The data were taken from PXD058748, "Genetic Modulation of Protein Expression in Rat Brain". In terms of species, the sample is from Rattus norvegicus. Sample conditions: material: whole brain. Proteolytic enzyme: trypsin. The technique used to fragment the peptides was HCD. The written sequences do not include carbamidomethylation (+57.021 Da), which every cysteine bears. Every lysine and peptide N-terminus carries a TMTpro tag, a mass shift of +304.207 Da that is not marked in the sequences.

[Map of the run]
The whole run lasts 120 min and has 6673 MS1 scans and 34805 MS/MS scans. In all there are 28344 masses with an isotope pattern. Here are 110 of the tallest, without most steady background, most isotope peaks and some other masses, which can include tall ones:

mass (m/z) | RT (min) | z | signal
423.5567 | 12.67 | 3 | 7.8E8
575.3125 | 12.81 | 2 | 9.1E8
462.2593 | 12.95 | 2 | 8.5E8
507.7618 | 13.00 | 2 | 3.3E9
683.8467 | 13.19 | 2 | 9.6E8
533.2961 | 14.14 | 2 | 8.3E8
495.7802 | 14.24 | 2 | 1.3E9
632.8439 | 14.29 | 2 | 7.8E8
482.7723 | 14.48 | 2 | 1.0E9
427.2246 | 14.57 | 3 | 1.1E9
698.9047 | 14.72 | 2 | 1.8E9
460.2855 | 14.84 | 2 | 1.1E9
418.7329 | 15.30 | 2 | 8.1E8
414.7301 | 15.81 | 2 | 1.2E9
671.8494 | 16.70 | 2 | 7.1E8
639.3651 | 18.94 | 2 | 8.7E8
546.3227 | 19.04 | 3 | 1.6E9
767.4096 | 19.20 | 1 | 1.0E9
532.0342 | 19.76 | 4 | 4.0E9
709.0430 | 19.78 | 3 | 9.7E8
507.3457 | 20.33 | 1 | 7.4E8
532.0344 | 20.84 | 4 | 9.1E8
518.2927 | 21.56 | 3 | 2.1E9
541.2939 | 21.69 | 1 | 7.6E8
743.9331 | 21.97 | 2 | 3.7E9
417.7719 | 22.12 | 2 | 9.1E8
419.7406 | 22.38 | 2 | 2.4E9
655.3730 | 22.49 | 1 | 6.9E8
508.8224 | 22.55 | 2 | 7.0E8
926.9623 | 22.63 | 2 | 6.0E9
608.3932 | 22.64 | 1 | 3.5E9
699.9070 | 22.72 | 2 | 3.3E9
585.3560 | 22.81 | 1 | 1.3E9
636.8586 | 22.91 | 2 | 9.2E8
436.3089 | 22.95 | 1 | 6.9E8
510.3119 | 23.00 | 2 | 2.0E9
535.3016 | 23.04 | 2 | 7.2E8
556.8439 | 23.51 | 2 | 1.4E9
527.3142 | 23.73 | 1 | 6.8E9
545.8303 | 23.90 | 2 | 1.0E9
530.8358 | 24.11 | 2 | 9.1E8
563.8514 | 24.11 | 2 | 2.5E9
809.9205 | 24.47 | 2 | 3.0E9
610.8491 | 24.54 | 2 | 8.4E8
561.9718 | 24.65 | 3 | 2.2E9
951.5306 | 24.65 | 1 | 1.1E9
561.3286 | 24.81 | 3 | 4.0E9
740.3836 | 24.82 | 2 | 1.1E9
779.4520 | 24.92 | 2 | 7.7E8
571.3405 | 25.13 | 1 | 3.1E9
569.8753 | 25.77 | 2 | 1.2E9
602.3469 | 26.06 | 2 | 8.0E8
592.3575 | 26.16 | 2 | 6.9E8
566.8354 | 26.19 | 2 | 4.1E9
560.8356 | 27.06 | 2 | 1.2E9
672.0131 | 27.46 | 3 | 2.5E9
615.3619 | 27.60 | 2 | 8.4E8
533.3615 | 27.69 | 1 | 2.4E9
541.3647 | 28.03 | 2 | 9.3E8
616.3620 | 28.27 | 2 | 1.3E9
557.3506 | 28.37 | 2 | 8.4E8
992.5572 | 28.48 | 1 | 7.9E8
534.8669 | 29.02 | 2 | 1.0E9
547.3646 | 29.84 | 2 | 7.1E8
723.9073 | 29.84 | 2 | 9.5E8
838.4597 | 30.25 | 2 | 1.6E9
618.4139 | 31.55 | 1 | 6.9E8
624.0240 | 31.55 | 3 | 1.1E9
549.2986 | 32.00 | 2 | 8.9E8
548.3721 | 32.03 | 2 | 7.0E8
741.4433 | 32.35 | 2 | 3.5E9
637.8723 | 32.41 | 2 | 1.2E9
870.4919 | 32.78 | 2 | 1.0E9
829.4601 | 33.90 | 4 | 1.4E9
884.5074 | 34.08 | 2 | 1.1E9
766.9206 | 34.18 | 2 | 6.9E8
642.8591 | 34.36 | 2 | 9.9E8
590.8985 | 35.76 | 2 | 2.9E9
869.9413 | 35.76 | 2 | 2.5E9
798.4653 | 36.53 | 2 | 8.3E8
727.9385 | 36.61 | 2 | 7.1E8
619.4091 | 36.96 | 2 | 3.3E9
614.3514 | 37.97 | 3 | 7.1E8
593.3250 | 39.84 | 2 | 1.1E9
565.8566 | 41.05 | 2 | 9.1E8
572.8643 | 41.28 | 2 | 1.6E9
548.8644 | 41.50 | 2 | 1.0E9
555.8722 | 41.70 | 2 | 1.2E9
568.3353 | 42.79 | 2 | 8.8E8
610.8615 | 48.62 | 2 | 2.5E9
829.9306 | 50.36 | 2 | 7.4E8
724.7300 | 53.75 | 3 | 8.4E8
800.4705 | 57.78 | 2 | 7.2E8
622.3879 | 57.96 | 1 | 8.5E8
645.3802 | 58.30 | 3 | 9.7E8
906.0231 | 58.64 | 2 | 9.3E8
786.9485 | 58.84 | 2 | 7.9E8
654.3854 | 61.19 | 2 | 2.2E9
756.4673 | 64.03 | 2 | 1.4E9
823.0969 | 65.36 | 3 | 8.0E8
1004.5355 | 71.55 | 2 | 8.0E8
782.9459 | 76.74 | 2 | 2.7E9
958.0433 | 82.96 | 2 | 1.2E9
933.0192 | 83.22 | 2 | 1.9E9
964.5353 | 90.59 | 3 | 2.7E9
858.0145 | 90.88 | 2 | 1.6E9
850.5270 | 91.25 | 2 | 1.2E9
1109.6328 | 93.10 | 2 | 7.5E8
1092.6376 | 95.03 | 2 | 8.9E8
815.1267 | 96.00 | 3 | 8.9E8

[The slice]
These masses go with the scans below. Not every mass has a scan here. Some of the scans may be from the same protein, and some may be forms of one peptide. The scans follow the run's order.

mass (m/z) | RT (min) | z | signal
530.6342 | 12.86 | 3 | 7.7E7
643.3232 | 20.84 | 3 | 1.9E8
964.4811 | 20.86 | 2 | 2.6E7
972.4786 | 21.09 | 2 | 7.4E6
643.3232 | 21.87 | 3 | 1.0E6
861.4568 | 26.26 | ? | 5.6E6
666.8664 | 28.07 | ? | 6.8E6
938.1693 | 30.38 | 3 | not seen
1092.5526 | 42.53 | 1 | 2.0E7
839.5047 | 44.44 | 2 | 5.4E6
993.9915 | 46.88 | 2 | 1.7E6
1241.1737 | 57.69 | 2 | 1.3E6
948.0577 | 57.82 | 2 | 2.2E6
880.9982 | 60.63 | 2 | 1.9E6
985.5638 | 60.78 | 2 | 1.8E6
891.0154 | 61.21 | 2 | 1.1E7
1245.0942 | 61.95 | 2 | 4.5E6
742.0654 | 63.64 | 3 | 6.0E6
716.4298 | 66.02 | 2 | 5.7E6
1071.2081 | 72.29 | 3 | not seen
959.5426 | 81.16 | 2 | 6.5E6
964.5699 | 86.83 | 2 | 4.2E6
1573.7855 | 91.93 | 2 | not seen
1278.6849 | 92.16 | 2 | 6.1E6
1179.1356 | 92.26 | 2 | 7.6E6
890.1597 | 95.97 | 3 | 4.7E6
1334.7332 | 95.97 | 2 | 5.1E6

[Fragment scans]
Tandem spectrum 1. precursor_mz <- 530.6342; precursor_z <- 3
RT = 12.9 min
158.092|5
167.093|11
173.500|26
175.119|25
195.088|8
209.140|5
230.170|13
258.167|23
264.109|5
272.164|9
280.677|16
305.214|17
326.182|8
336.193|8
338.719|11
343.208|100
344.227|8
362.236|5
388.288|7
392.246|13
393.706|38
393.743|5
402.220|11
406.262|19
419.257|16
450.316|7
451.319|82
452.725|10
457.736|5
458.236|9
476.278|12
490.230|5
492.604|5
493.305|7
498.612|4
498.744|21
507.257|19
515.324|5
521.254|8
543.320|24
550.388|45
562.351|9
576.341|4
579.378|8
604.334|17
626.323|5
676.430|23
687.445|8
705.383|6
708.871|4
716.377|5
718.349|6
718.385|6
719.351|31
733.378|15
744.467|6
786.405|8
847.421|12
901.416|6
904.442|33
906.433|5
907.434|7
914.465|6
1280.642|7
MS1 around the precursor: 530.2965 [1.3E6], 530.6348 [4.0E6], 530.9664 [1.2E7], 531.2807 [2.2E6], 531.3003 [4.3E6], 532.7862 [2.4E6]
Top candidate: THQDQPQK
Estimated confidence: almost certain, 99%
From: Voltage-dependent calcium channel subunit alpha-2/delta-2 (Cacna2d2, Q8CFG6)
Marked peaks: 272.164: b2^2+, 305.214: cleaved tag, 336.193: b3^2+, 338.719: y3^2+, 393.706: b4^2+, 406.262: b1, 451.319: y1, 457.736: b5^2+, 515.324: a2, 543.320: b2, 562.351: y2-NH3, 579.378: y2, 676.430: y3, 786.405: b4, 914.465: b5

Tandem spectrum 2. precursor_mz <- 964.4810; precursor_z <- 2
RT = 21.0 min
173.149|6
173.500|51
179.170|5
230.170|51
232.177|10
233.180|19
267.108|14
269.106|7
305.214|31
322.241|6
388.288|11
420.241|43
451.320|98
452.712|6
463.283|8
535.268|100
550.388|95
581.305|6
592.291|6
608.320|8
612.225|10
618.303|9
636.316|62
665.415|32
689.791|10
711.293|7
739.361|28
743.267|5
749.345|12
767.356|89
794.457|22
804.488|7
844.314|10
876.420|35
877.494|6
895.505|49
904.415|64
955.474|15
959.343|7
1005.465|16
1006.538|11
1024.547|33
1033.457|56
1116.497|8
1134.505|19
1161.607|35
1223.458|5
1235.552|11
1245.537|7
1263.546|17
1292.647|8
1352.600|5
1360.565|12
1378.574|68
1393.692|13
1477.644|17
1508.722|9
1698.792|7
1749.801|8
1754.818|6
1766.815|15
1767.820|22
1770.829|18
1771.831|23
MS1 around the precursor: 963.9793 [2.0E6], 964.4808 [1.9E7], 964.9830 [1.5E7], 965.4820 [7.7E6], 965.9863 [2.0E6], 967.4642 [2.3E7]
Top candidate: DDTMHETEDVK
Estimated confidence: almost certain, 99%
From: Cytochrome b-c1 complex subunit 7 (Uqcrb, K3W4V0)
Marked peaks: 267.108: int HE, 269.106: int MH, 305.214: cleaved tag, 420.241: b1, 451.320: y1, 452.712: b5^2+, 535.268: b2, 550.388: y2, 581.305: y7^2+, 608.320: a3, 618.303: b3-H2O, 636.316: b3, 665.415: y3, 689.791: b9^2+, 739.361: a4, 749.345: b4-H2O, 767.356: b4, 794.457: y4, 876.420: a5, 877.494: y5-H2O, 895.505: y5, 904.415: b5, 955.474: precursor-H2O^2+, 1005.465: a6, 1006.538: y6-H2O, 1024.547: y6, 1033.457: b6, 1116.497: b7-H2O, 1134.505: b7, 1161.607: y7, 1235.552: a8, 1245.537: b8-H2O, 1263.546: b8, 1292.647: y8, 1360.565: b9-H2O, 1378.574: b9, 1393.692: y9, 1477.644: b10, 1508.722: y10

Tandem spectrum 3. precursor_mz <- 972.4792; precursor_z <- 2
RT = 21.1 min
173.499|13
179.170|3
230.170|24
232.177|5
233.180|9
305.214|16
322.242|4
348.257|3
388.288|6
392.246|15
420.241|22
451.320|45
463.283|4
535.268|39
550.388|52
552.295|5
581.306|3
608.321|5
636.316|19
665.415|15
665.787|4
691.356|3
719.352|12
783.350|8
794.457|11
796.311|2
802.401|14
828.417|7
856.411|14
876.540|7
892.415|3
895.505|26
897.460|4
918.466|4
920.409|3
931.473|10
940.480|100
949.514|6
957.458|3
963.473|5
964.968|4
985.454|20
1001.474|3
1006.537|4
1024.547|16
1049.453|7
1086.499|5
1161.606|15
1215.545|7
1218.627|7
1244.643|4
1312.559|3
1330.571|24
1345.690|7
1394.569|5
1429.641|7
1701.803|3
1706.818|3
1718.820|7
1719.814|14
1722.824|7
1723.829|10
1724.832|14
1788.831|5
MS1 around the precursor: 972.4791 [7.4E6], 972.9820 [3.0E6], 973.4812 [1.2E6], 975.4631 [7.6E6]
Relative to scan 2, the neutral mass is about 16.00 Da heavier. The peaks in common include scan 2's y1, y2, y3, y4, y5, y6, y7 and y7^2+. Shifted by that mass: that scan's b4 to 783.350, b5 to 920.409, b6 to 1049.453, b9 to 1394.569.
Top candidate: DDTM[Oxidation]HETEDVK
Estimated confidence: almost certain, 99%
From: Cytochrome b-c1 complex subunit 7 (Uqcrb, K3W4V0)
Marked peaks: 305.214: cleaved tag, 392.246: a1, 420.241: b1, 451.320: y1, 535.268: b2, 550.388: y2, 581.306: y7^2+, 608.321: a3, 636.316: b3, 665.415: y3, 719.352: b4-CH4SO, 783.350: b4, 794.457: y4, 856.411: b5-CH4SO, 892.415: a5, 895.505: y5, 920.409: b5, 940.480: precursor-CH4SO^2+, 963.473: precursor-H2O^2+, 985.454: b6-CH4SO, 1006.537: y6-H2O, 1024.547: y6, 1049.453: b6, 1086.499: b7-CH4SO, 1161.606: y7, 1215.545: b8-CH4SO, 1244.643: y8-CH4SO, 1330.571: b9-CH4SO, 1345.690: y9-CH4SO, 1394.569: b9, 1429.641: b10-CH4SO

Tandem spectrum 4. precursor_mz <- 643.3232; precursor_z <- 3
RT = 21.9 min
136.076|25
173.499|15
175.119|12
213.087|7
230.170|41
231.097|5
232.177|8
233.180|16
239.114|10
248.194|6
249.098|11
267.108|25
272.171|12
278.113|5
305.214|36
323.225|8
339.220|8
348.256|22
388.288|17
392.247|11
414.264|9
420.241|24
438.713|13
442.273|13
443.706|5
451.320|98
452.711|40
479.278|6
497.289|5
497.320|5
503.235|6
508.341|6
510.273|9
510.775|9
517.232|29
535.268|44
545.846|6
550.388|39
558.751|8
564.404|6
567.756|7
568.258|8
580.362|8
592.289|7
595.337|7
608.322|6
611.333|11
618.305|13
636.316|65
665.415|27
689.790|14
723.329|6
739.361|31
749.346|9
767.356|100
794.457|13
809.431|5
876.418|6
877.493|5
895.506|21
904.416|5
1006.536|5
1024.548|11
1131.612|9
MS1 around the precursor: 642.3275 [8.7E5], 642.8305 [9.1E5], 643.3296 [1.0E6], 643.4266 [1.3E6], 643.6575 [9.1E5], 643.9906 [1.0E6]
Same neutral mass as scan 2, in a different charge state. The peaks in common include that scan's b5^2+, b9^2+, y1, y2, y3, y4, y5 and y6.
Top candidate: DDTMHETEDVK
Estimated confidence: almost certain, 99%
From: Cytochrome b-c1 complex subunit 7 (Uqcrb, K3W4V0)
Marked peaks: 213.087: int ET-H2O, 231.097: int ET, 239.114: int HE-CO, 249.098: int HE-H2O, 267.108: int HE, 305.214: cleaved tag, 392.247: a1, 420.241: b1, 443.706: b5-H2O^2+, 451.320: y1, 452.711: b5^2+, 517.232: b6^2+, 535.268: b2, 550.388: y2, 558.751: b7-H2O^2+, 567.756: b7^2+, 568.258: b7^2+ isotope, 608.322: a3, 618.305: b3-H2O, 636.316: b3, 665.415: y3, 689.790: b9^2+, 739.361: a4, 749.346: b4-H2O, 767.356: b4, 794.457: y4, 876.418: a5, 877.493: y5-H2O, 895.506: y5, 904.416: b5, 1006.536: y6-H2O, 1024.548: y6

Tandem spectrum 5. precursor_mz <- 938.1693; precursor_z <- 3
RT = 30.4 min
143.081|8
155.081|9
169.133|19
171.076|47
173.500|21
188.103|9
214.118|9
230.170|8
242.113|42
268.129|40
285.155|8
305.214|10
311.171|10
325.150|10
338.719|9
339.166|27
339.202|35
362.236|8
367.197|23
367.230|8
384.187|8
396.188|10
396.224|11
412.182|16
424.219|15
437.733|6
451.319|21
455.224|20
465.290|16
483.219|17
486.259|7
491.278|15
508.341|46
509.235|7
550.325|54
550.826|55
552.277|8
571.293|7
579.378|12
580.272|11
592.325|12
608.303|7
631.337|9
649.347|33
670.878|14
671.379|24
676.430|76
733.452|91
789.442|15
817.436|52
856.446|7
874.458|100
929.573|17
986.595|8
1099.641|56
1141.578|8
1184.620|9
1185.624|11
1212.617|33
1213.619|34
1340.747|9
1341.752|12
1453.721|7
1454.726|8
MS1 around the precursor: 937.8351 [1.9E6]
Top candidate: GETGPAGPQGAPGPAGEEGKRGAR
Estimated confidence: highly likely, 90%
From: Collagen alpha-1(II) chain (Col2a1, P05539)
Marked peaks: 305.214: cleaved tag, 362.236: b1, 491.278: b2, 592.325: b3, 631.337: b4-H2O, 649.347: b4, 789.442: a6, 817.436: b6, 856.446: b7-H2O, 874.458: b7

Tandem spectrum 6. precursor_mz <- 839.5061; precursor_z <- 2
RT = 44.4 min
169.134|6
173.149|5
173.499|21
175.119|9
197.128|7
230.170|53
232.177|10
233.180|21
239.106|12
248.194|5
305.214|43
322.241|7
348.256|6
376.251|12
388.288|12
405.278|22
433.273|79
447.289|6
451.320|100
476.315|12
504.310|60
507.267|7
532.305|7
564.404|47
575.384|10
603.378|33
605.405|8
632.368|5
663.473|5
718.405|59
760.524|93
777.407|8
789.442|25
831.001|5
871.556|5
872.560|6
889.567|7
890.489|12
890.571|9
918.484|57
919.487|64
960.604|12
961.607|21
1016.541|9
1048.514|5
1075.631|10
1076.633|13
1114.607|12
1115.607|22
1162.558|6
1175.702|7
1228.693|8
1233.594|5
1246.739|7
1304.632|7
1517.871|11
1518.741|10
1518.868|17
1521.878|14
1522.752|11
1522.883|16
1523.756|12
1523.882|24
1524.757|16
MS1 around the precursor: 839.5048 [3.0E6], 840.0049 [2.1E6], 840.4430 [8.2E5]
Top candidate: QAVDAEPVLK
Estimated confidence: almost certain, 99%
From: Suppressor of IKBKE 1 (Sike1, Q5FWT9)
Marked peaks: 169.134: int PV-CO, 197.128: int PV, 305.214: cleaved tag, 405.278: a1, 433.273: b1, 451.320: y1, 476.315: a2, 504.310: b2, 564.404: y2, 575.384: a3, 603.378: b3, 663.473: y3, 718.405: b4, 760.524: y4, 789.442: b5, 871.556: y5-H2O, 889.567: y5, 890.489: a6, 918.484: b6, 919.487: b6 isotope, 960.604: y6, 1075.631: y7, 1076.633: y7 isotope, 1114.607: b8

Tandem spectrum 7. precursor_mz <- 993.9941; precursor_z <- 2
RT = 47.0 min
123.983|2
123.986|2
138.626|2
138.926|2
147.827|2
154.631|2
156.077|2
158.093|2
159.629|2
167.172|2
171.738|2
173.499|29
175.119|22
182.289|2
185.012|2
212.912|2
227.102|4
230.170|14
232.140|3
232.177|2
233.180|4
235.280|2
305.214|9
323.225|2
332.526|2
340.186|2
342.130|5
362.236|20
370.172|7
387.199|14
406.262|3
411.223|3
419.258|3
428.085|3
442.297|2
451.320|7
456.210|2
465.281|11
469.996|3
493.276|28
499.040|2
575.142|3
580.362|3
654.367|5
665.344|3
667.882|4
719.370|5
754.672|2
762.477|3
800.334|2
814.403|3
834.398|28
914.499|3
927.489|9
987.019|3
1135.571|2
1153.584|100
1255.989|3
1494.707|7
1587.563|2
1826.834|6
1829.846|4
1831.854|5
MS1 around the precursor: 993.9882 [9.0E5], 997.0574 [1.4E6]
Top candidate: GMPEDPELAVQEPDR
Estimated confidence: almost certain, 99%
From: Solute carrier family 25 member 44 (Slc25a44, A6J675)
Marked peaks: 158.093: y1-NH3, 175.119: y1, 227.102: int PE, 305.214: cleaved tag, 340.186: int PEL, 342.130: int PED, 362.236: b1, 370.172: y3-NH3, 387.199: y3, 411.223: int PELA, 465.281: a2, 493.276: b2, 719.370: b4, 814.403: y7, 834.398: b5, 927.489: y8, 1135.571: y10-H2O, 1153.584: y10, 1494.707: y13

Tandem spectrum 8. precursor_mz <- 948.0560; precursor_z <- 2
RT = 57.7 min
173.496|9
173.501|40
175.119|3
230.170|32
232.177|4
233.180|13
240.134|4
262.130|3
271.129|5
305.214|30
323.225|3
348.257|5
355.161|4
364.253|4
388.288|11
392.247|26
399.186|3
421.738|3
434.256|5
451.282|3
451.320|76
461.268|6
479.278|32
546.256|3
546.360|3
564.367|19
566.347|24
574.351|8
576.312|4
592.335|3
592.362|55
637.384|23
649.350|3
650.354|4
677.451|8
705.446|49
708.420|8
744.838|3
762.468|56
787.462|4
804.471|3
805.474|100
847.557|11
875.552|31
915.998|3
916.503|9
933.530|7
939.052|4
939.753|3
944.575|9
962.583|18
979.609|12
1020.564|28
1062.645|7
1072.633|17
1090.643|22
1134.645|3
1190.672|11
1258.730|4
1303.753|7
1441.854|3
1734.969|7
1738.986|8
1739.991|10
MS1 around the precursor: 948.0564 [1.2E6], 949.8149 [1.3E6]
Top candidate: SSLLGISQPAADK
Estimated confidence: almost certain, 99%
From: Family with sequence similarity 217, member B (Fam217b, D3ZSF0)
Marked peaks: 240.134: int PAA, 305.214: cleaved tag, 355.161: int PAAD, 364.253: a1, 392.247: b1, 451.282: a2, 451.320: y1, 461.268: b2-H2O, 479.278: b2, 564.367: a3, 566.347: y2, 574.351: b3-H2O, 592.362: b3, 637.384: y3, 677.451: a4, 705.446: b4, 708.420: y4, 762.468: b5, 787.462: y5-H2O, 805.474: y5, 847.557: a6, 875.552: b6, 916.503: y6-NH3, 933.530: y6, 939.052: precursor-H2O^2+, 944.575: b7-H2O, 962.583: b7, 1020.564: y7, 1062.645: a8, 1072.633: b8-H2O, 1090.643: b8, 1190.672: y9, 1258.730: b10, 1303.753: y10

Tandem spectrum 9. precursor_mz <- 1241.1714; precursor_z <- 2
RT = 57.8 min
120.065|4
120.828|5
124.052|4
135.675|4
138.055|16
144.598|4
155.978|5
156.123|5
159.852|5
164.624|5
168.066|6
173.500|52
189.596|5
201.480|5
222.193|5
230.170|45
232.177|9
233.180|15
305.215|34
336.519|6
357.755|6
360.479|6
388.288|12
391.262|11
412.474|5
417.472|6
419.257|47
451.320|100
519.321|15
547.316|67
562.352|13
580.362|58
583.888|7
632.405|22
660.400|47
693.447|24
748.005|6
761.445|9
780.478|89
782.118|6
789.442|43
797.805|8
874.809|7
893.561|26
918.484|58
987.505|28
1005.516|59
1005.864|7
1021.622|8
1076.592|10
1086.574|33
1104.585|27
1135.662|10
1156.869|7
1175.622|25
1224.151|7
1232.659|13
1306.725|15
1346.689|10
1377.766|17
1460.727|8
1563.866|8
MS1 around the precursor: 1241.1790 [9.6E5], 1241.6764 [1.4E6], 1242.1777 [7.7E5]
Top candidate: NQLEESVAGNNQISLEK
Estimated confidence: almost certain, 99%
From: Thyroid hormone receptor interactor 11 (Trip11, A0A8I5ZKA2)
Marked peaks: 305.215: cleaved tag, 391.262: a1, 419.257: b1, 451.320: y1, 519.321: a2, 547.316: b2, 562.352: y2-H2O, 580.362: y2, 632.405: a3, 660.400: b3, 693.447: y3, 761.445: a4, 780.478: y4, 789.442: b4, 893.561: y5, 918.484: b5, 987.505: b6-H2O, 1005.516: b6, 1021.622: y6, 1076.592: a7, 1086.574: b7-H2O, 1104.585: b7, 1135.662: y7, 1175.622: b8, 1306.725: y9, 1346.689: b10, 1377.766: y10, 1460.727: b11, 1563.866: y12

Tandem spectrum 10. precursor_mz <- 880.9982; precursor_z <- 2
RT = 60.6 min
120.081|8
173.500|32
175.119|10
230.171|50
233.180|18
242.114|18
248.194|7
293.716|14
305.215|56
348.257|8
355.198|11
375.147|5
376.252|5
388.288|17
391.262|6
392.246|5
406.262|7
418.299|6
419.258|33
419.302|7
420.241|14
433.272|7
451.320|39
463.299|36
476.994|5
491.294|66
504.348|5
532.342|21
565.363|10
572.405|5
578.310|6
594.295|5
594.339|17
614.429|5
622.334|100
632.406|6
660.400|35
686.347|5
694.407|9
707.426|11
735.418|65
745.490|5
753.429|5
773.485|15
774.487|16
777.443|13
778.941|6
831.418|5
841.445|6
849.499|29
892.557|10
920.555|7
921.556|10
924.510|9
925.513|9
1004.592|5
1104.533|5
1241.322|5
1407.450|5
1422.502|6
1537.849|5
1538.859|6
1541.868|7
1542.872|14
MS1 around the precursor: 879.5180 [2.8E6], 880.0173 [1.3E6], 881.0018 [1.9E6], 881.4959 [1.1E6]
Top candidate: NLQLFM[Oxidation]ENK
Estimated confidence: almost certain, 99%
From: DNA topoisomerase 1 (Top1, Q9WUL0)
Marked peaks: 120.081: imm. F, 305.215: cleaved tag, 391.262: a1, 419.258: b1, 451.320: y1, 504.348: a2, 532.342: b2, 565.363: y2, 632.406: a3, 660.400: b3, 694.407: y3, 745.490: a4, 773.485: b4, 777.443: y4-CH4SO, 841.445: y4, 892.557: a5, 920.555: b5, 924.510: y5-CH4SO, 925.513: y5-CH4SO isotope

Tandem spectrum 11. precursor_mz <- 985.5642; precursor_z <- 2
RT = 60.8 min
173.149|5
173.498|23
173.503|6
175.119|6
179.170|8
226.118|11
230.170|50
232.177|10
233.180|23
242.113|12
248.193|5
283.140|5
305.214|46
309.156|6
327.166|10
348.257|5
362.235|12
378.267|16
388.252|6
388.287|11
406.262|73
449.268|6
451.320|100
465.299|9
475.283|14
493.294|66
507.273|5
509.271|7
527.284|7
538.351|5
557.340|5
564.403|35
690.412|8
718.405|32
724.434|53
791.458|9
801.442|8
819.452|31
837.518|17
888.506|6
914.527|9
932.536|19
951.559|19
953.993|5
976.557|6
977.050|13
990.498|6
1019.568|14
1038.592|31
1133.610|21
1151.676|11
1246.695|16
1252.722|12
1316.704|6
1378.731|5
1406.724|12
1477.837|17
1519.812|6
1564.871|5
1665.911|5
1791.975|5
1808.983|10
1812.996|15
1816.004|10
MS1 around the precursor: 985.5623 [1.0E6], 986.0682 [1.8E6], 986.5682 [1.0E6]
Top candidate: TSPQTLSNLCLK
Estimated confidence: almost certain, 99%
From: a variant or close relative of Protein argonaute-2 (Ago2, Q9QZ81)
Marked peaks: 226.118: int PQ, 305.214: cleaved tag, 309.156: int PQT-H2O, 327.166: int PQT, 378.267: a1, 406.262: b1, 451.320: y1, 465.299: a2, 475.283: b2-H2O, 493.294: b2, 527.284: int PQTLS, 564.403: y2, 690.412: a4, 718.405: b4, 724.434: y3, 791.458: a5, 801.442: b5-H2O, 819.452: b5, 837.518: y4, 914.527: b6-H2O, 932.536: b6, 951.559: y5, 976.557: precursor-H2O^2+, 977.050: precursor-NH3^2+, 1019.568: b7, 1038.592: y6, 1133.610: b8, 1151.676: y7, 1246.695: b9, 1252.722: y8, 1378.731: a10, 1406.724: b10, 1477.837: y10, 1519.812: b11, 1564.871: y11

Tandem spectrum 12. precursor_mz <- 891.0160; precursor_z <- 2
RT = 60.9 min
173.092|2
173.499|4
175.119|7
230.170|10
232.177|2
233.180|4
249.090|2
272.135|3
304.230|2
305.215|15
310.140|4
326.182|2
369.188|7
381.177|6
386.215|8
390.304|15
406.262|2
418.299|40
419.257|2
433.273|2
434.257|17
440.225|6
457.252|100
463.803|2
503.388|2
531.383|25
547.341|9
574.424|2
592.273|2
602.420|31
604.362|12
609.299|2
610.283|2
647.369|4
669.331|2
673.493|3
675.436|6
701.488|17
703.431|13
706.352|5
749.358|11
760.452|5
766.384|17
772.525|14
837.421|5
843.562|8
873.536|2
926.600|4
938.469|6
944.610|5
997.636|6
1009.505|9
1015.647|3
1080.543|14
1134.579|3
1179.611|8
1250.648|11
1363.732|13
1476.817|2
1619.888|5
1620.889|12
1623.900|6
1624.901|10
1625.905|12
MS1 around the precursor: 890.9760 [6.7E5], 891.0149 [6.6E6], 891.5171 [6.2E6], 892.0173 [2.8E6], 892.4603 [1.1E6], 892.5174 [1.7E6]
Top candidate: LLAVAATAPPDAPNR
Estimated confidence: almost certain, 99%
From: Vinculin (Vcl, P85972)
Marked peaks: 173.092: int AT, 175.119: y1, 272.135: y2-NH3, 305.215: cleaved tag, 310.140: int PPD, 369.188: y3-NH3, 381.177: int APPD, 386.215: y3, 390.304: a1, 418.299: b1, 440.225: y4-NH3, 457.252: y4, 503.388: a2, 531.383: b2, 574.424: a3, 592.273: int PPDAPN, 602.420: b3, 669.331: y6, 673.493: a4, 701.488: b4, 749.358: y7-NH3, 766.384: y7, 772.525: b5, 837.421: y8, 843.562: b6, 926.600: b7-H2O, 938.469: y9, 944.610: b7, 997.636: b8-H2O, 1009.505: y10, 1015.647: b8, 1080.543: y11, 1179.611: y12, 1250.648: y13, 1363.732: y14

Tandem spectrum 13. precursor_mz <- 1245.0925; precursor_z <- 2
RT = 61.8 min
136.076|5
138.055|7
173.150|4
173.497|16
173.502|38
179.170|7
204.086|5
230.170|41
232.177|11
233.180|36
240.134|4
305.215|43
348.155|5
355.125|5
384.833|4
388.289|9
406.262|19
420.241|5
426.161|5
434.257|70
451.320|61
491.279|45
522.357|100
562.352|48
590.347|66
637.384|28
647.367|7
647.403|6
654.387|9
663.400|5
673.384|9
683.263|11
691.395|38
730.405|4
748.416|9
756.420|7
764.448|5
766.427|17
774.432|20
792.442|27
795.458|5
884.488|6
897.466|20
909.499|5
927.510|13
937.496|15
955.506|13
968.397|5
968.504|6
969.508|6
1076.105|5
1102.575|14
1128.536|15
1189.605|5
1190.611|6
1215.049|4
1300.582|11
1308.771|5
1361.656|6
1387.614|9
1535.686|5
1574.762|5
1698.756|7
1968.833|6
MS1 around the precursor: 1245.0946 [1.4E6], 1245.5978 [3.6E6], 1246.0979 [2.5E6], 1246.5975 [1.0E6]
Top candidate: EGVTTYFSGDCAMEDAK
Estimated confidence: almost certain, 99%
From: Dipeptidyl peptidase 3 (Dpp3, O55096)
Marked peaks: 136.076: imm. Y, 305.215: cleaved tag, 406.262: a1, 434.257: b1, 451.320: y1, 491.279: b2, 522.357: y2, 562.352: a3, 590.347: b3, 637.384: y3, 663.400: a4, 673.384: b4-H2O, 691.395: b4, 748.416: y4-H2O, 764.448: a5, 766.427: y4, 774.432: b5-H2O, 792.442: b5, 897.466: y5, 927.510: a6, 937.496: b6-H2O, 955.506: b6, 968.504: y6, 969.508: y6 isotope, 1102.575: b7, 1128.536: y7, 1189.605: b8, 1190.611: b8 isotope, 1300.582: y9, 1361.656: b10, 1387.614: y10

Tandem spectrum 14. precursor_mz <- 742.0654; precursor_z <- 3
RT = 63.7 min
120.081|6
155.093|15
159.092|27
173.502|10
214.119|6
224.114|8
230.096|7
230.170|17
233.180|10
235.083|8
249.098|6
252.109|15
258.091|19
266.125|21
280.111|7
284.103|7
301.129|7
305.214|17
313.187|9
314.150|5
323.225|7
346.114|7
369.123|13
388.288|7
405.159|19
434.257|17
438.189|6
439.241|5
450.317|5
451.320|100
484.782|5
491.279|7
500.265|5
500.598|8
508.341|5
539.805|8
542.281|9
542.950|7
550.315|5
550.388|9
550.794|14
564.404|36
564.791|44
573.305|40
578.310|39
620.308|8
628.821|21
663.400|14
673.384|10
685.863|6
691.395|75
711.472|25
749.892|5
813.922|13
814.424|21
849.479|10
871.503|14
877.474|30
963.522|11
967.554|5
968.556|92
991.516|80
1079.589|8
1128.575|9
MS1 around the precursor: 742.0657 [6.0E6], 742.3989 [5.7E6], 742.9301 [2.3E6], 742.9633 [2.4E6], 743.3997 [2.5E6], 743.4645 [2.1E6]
Top candidate: EGSIWNHQPCFLK
Estimated confidence: almost certain, 99%
From: Lman2 protein (Lman2, B0BNG3)
Marked peaks: 120.081: imm. F, 159.092: imm. W, 224.114: int NH-CO, 230.096: int PC-CO, 252.109: int NH, 258.091: int PC, 266.125: int HQ, 301.129: int WN, 305.214: cleaved tag, 405.159: int PCF, 434.257: b1, 438.189: int WNH, 451.320: y1, 484.782: y5^2+, 491.279: b2, 550.315: a3, 564.404: y2, 564.791: b7^2+, 578.310: b3, 620.308: b8-NH3^2+, 628.821: b8^2+, 663.400: a4, 673.384: b4-H2O, 691.395: b4, 711.472: y3, 849.479: a5, 871.503: y4, 877.474: b5, 963.522: a6, 968.556: y5, 991.516: b6, 1079.589: y6-NH3, 1128.575: b7

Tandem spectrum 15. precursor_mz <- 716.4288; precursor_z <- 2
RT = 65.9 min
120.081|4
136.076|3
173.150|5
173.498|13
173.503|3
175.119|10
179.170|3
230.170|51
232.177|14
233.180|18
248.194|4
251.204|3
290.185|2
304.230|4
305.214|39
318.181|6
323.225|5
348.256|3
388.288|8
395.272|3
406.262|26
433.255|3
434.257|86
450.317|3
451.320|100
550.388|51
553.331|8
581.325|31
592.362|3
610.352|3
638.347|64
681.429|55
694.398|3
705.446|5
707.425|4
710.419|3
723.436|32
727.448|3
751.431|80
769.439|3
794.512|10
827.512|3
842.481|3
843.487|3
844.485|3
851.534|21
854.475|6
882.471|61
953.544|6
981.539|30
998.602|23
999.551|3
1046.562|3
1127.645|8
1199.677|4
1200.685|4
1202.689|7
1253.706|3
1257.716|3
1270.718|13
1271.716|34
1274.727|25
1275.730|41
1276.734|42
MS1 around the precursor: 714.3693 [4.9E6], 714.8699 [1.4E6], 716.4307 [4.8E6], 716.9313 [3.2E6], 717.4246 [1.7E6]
Top candidate: EFGIMVK
Estimated confidence: almost certain, 99%
From: Protein argonaute-2 (Ago2, Q9QZ81)
Marked peaks: 120.081: imm. F, 305.214: cleaved tag, 318.181: int FGI, 406.262: a1, 434.257: b1, 451.320: y1, 550.388: y2, 553.331: a2, 581.325: b2, 610.352: a3, 638.347: b3, 681.429: y3, 707.425: precursor-H2O^2+, 723.436: a4, 751.431: b4, 794.512: y4, 851.534: y5, 854.475: a5, 882.471: b5, 953.544: a6, 981.539: b6, 998.602: y6

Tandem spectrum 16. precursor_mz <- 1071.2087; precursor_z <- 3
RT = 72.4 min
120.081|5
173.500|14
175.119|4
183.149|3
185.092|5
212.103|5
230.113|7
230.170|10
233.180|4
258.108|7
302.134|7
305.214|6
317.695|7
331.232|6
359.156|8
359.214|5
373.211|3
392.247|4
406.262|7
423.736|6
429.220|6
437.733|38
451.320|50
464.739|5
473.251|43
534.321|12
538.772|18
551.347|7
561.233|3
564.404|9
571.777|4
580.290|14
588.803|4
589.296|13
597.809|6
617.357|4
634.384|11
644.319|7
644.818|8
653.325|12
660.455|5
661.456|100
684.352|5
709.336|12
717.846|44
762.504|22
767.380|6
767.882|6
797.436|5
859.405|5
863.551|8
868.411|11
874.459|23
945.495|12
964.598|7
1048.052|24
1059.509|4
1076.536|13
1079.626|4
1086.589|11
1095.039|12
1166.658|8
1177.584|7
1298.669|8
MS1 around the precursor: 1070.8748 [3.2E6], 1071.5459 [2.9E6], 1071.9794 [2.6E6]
Top candidate: TQMQEAM[Oxidation]TQEVSDVFSDTTTPIK
Estimated confidence: about even, 50%
Also possible: TQM[Oxidation]QEAMTQEVSDVFSDTTTPIK (about even, 40%)
The fragments leave the site open.
From: Vinculin (Vcl, P85972)
Marked peaks (best match): 120.081: imm. F, 302.134: int VSD, 305.214: cleaved tag, 331.232: y3^2+, 359.156: int TQE, 406.262: b1, 451.320: y1, 534.321: b2, 564.404: y2, 661.456: y3, 762.504: y4, 863.551: y5, 964.598: y6, 1076.536: b7-CH4SO, 1079.626: y7, 1166.658: y8, 1177.584: b8-CH4SO

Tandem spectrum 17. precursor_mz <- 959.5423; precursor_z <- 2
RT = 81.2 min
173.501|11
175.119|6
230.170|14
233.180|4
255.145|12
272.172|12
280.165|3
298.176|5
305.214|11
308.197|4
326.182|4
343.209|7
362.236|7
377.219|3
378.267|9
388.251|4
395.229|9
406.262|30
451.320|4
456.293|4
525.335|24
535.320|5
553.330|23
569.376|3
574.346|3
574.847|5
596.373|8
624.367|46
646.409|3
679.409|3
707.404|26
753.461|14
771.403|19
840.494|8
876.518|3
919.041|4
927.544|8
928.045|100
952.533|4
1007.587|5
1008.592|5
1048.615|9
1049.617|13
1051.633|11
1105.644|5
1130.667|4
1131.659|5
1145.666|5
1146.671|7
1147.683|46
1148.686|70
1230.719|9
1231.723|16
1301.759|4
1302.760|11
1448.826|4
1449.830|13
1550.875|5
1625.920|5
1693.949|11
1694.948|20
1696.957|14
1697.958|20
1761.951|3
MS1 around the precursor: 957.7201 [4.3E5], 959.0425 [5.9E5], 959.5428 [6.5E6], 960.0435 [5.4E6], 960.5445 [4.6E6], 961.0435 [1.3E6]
Top candidate: TFAM[Oxidation]PPLSPSLIAPR
Estimated confidence: almost certain, 99%
From: Intercellular adhesion molecule 5 (Icam5, D4A435)
Marked peaks: 175.119: y1, 255.145: y2-NH3, 272.172: y2, 280.165: int PLS-H2O, 298.176: int PLS, 305.214: cleaved tag, 308.197: int PPL, 326.182: y3-NH3, 343.209: y3, 378.267: a1, 395.229: int PPLS, 406.262: b1, 456.293: y4, 525.335: a2, 535.320: b2-H2O, 553.330: b2, 569.376: y5, 574.346: y11^2+, 596.373: a3, 624.367: b3, 707.404: b4-CH4SO, 753.461: y7, 771.403: b4, 840.494: y8, 927.544: precursor-CH4SO^2+, 1147.683: y11, 1230.719: y12-CH4SO, 1301.759: y13-CH4SO, 1448.826: y14-CH4SO

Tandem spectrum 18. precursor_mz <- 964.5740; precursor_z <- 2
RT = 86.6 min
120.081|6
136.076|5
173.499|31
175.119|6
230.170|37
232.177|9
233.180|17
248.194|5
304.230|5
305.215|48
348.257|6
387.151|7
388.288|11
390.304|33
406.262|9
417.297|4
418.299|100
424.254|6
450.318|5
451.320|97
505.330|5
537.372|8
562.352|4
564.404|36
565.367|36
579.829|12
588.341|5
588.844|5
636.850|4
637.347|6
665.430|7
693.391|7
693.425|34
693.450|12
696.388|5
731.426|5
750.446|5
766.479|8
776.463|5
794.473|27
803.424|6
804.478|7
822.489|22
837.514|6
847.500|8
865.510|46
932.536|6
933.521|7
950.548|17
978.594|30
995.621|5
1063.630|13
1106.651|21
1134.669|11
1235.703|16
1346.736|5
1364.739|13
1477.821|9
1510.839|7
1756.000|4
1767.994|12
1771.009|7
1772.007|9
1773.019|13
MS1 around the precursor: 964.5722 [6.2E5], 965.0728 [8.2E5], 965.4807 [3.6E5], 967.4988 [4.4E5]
Top candidate: LFQTALQEEIK
Estimated confidence: almost certain, 99%
From: IQ motif containing GTPase activating protein 1 (Iqgap1, A0A8I6AJK7)
Marked peaks: 120.081: imm. F, 305.215: cleaved tag, 387.151: int QEE, 390.304: a1, 418.299: b1, 451.320: y1, 537.372: a2, 564.404: y2, 565.367: b2, 665.430: a3, 693.425: b3, 693.450: y3, 766.479: a4, 776.463: b4-H2O, 794.473: b4, 804.478: y4-H2O, 822.489: y4, 837.514: a5, 847.500: b5-H2O, 865.510: b5, 932.536: y5-H2O, 933.521: y5-NH3, 950.548: y5, 978.594: b6, 1063.630: y6, 1106.651: b7, 1134.669: y7, 1235.703: b8, 1346.736: b9-H2O, 1364.739: b9, 1477.821: b10, 1510.839: y10

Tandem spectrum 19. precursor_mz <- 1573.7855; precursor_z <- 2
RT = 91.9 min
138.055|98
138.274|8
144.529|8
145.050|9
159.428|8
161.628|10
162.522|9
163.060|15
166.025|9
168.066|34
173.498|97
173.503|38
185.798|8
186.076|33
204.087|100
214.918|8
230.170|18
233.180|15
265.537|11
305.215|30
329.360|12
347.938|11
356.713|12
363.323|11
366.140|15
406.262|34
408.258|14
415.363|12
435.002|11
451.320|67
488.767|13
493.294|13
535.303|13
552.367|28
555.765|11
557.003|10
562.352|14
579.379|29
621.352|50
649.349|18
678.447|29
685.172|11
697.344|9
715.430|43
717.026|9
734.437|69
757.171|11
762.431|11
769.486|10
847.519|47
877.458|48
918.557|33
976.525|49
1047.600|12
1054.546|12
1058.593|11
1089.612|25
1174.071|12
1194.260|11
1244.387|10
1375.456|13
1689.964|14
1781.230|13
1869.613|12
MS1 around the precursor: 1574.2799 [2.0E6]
Top candidate: TSQLLAELNFEEDEEDTYYTK
Estimated confidence: almost certain, 99%
From: Regulator of nonsense transcripts 1 (Upf1, A0A0U1RS25)
Marked peaks: 305.215: cleaved tag, 406.262: b1, 451.320: y1, 493.294: b2, 552.367: y2, 621.352: b3, 715.430: y3, 734.437: b4, 847.519: b5, 918.557: b6, 1047.600: b7

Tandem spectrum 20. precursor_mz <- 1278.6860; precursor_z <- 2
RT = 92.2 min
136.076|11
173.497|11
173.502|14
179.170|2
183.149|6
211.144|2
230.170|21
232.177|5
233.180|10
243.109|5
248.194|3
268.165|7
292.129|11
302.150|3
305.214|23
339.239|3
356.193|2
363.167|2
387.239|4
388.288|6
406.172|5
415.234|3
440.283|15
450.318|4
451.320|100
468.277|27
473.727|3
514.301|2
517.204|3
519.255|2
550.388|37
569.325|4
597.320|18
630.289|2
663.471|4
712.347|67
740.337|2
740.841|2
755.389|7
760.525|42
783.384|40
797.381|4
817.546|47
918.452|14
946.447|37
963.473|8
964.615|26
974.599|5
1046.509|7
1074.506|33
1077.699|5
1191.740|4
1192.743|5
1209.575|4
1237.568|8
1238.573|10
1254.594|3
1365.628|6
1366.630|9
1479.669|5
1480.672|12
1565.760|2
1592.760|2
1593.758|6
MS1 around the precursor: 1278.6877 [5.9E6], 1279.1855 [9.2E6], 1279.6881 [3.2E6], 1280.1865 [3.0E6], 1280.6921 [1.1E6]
Top candidate: YEDAYQYQNIFGPLVK
Estimated confidence: almost certain, 99%
From: Regulator of nonsense transcripts 1 (Upf1, A0A0U1RS25)
Marked peaks: 136.076: imm. Y, 183.149: int PL-CO, 211.144: int PL, 243.109: int QN, 268.165: int GPL, 292.129: int YQ, 302.150: int FGP, 305.214: cleaved tag, 356.193: int QNI, 363.167: int AYQ, 406.172: int YQN, 415.234: int IFGP, 440.283: a1, 451.320: y1, 468.277: b1, 519.255: int YQNI, 550.388: y2, 569.325: a2, 597.320: b2, 663.471: y3, 712.347: b3, 755.389: a4, 760.525: y4, 783.384: b4, 817.546: y5, 918.452: a5, 946.447: b5, 964.615: y6, 1046.509: a6, 1074.506: b6, 1077.699: y7, 1191.740: y8, 1192.743: y8 isotope, 1209.575: a7, 1237.568: b7, 1238.573: b7 isotope, 1365.628: b8, 1366.630: b8 isotope, 1479.669: b9, 1592.760: b10

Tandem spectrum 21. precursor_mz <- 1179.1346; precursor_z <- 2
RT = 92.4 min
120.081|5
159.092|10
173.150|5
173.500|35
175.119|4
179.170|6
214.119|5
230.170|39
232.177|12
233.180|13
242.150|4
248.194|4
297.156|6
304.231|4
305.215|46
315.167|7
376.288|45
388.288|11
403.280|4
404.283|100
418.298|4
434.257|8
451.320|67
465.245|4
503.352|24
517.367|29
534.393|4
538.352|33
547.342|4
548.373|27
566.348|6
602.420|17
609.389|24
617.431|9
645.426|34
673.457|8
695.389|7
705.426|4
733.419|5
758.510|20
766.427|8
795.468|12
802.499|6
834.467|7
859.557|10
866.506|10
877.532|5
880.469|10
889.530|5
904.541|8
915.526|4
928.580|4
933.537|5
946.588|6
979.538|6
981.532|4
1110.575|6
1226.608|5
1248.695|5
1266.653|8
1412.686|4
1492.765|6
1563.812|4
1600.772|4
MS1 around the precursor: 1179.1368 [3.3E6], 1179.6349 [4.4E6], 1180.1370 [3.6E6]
Top candidate: VLQLTSWDEDAWASK
Estimated confidence: almost certain, 99%
From: Vinculin (Vcl, P85972)
Marked peaks: 159.092: imm. W, 242.150: int LQ, 305.215: cleaved tag, 376.288: a1, 404.283: b1, 451.320: y1, 517.367: b2, 538.352: y2, 609.389: y3, 617.431: a3, 645.426: b3, 758.510: b4, 795.468: y4, 859.557: b5, 866.506: y5, 928.580: b6-H2O, 946.588: b6, 981.532: y6, 1110.575: y7
Probably co-isolated: VVVAESFDDIVNAEDK (2+), giving 503.352: b2, 566.348: y2, 602.420: b3, 673.457: b4, 695.389: y3, 766.427: y4, 802.499: b5, 880.469: y5, 889.530: b6, 979.538: y6, 1266.653: b9

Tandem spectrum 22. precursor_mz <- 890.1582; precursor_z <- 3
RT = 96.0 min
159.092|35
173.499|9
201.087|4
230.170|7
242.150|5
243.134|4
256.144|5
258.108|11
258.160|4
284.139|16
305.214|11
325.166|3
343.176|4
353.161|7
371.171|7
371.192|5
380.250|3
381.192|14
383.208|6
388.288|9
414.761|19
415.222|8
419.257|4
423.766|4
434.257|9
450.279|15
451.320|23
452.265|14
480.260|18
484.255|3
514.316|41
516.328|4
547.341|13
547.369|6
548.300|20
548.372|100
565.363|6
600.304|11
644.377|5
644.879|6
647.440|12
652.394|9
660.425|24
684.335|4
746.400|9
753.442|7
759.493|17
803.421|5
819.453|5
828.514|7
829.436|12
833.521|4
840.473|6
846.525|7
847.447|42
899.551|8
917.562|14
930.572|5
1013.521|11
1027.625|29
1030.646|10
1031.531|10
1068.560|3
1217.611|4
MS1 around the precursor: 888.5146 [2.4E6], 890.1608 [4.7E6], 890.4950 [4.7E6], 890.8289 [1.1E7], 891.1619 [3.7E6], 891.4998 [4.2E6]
Top candidate: ELLVSALQELEANNSTSNK
Estimated confidence: almost certain, 99%
From: Conserved oligomeric Golgi complex subunit 1 (Cog1, A0A8I6AFV4)
Marked peaks: 305.214: cleaved tag, 371.192: int LQE, 434.257: b1, 451.320: y1, 547.341: b2, 565.363: y2, 652.394: y3, 660.425: b3, 753.442: y4, 759.493: b4, 828.514: b5-H2O, 840.473: y5, 846.525: b5, 899.551: b6-H2O, 917.562: b6, 1030.646: b7, 1068.560: y7
Probably co-isolated: NEPTTPSWLAEIPPWVPK (3+), giving 548.300: b2, 548.372: y2, 647.440: y3, 746.400: b4, 833.521: y4, 847.447: b5, 930.572: y5, 1027.625: y6, 1031.531: b7, 1217.611: b8

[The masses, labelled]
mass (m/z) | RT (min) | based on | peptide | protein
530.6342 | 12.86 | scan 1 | THQDQPQK | Cacna2d2
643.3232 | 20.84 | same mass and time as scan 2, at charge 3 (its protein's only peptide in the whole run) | DDTMHETEDVK | Uqcrb (rests on one peptide)
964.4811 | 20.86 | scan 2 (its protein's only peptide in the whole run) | DDTMHETEDVK | Uqcrb (rests on one peptide)
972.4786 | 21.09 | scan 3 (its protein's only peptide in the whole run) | DDTM[Oxidation]HETEDVK | Uqcrb (rests on one peptide)
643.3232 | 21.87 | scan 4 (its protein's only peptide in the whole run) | DDTMHETEDVK | Uqcrb (rests on one peptide)
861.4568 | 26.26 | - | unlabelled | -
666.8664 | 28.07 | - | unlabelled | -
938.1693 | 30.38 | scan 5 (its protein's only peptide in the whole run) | GETGPAGPQGAPGPAGEEGKRGAR | Col2a1 (rests on one peptide)
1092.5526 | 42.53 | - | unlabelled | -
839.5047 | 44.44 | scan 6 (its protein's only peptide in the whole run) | QAVDAEPVLK | Sike1 (rests on one peptide)
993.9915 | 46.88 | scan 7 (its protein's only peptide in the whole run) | GMPEDPELAVQEPDR | Slc25a44 (rests on one peptide)
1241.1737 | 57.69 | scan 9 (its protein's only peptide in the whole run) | NQLEESVAGNNQISLEK | Trip11 (rests on one peptide)
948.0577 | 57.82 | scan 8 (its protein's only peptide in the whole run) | SSLLGISQPAADK | Fam217b (rests on one peptide)
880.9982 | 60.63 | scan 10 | NLQLFM[Oxidation]ENK | Top1
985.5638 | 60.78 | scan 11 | TSPQTLSNLCLK | a variant or close relative of Ago2
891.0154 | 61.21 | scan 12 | LLAVAATAPPDAPNR | Vcl
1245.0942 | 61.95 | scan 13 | EGVTTYFSGDCAMEDAK | Dpp3
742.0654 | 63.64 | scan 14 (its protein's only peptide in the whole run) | EGSIWNHQPCFLK | Lman2 (rests on one peptide)
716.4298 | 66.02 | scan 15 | EFGIMVK | Ago2
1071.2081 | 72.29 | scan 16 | TQMQEAM[Oxidation]TQEVSDVFSDTTTPIK (site uncertain) | Vcl
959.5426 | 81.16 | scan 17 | TFAM[Oxidation]PPLSPSLIAPR | Icam5
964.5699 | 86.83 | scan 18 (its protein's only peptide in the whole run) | LFQTALQEEIK | Iqgap1 (rests on one peptide)
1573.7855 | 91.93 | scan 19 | TSQLLAELNFEEDEEDTYYTK | Upf1
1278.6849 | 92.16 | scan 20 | YEDAYQYQNIFGPLVK | Upf1
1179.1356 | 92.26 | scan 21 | VLQLTSWDEDAWASK | Vcl
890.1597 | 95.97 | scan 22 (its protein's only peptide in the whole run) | ELLVSALQELEANNSTSNK | Cog1 (rests on one peptide)
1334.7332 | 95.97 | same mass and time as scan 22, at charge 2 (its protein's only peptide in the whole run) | ELLVSALQELEANNSTSNK | Cog1 (rests on one peptide)

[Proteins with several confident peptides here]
- Scans 11 and 15: 2 peptides of Protein argonaute-2 (Ago2, Q9QZ81) or of its close relatives.
- Scans 12, 16 and 21: 3 peptides of Vinculin (Vcl, P85972). These scans cover residues 247-261 and 585-622 of its 1066 residues.
- Scans 19 and 20: 2 peptides of Regulator of nonsense transcripts 1 (Upf1, A0A0U1RS25). These scans cover residues 91-111 and 291-306 of its 1124 residues.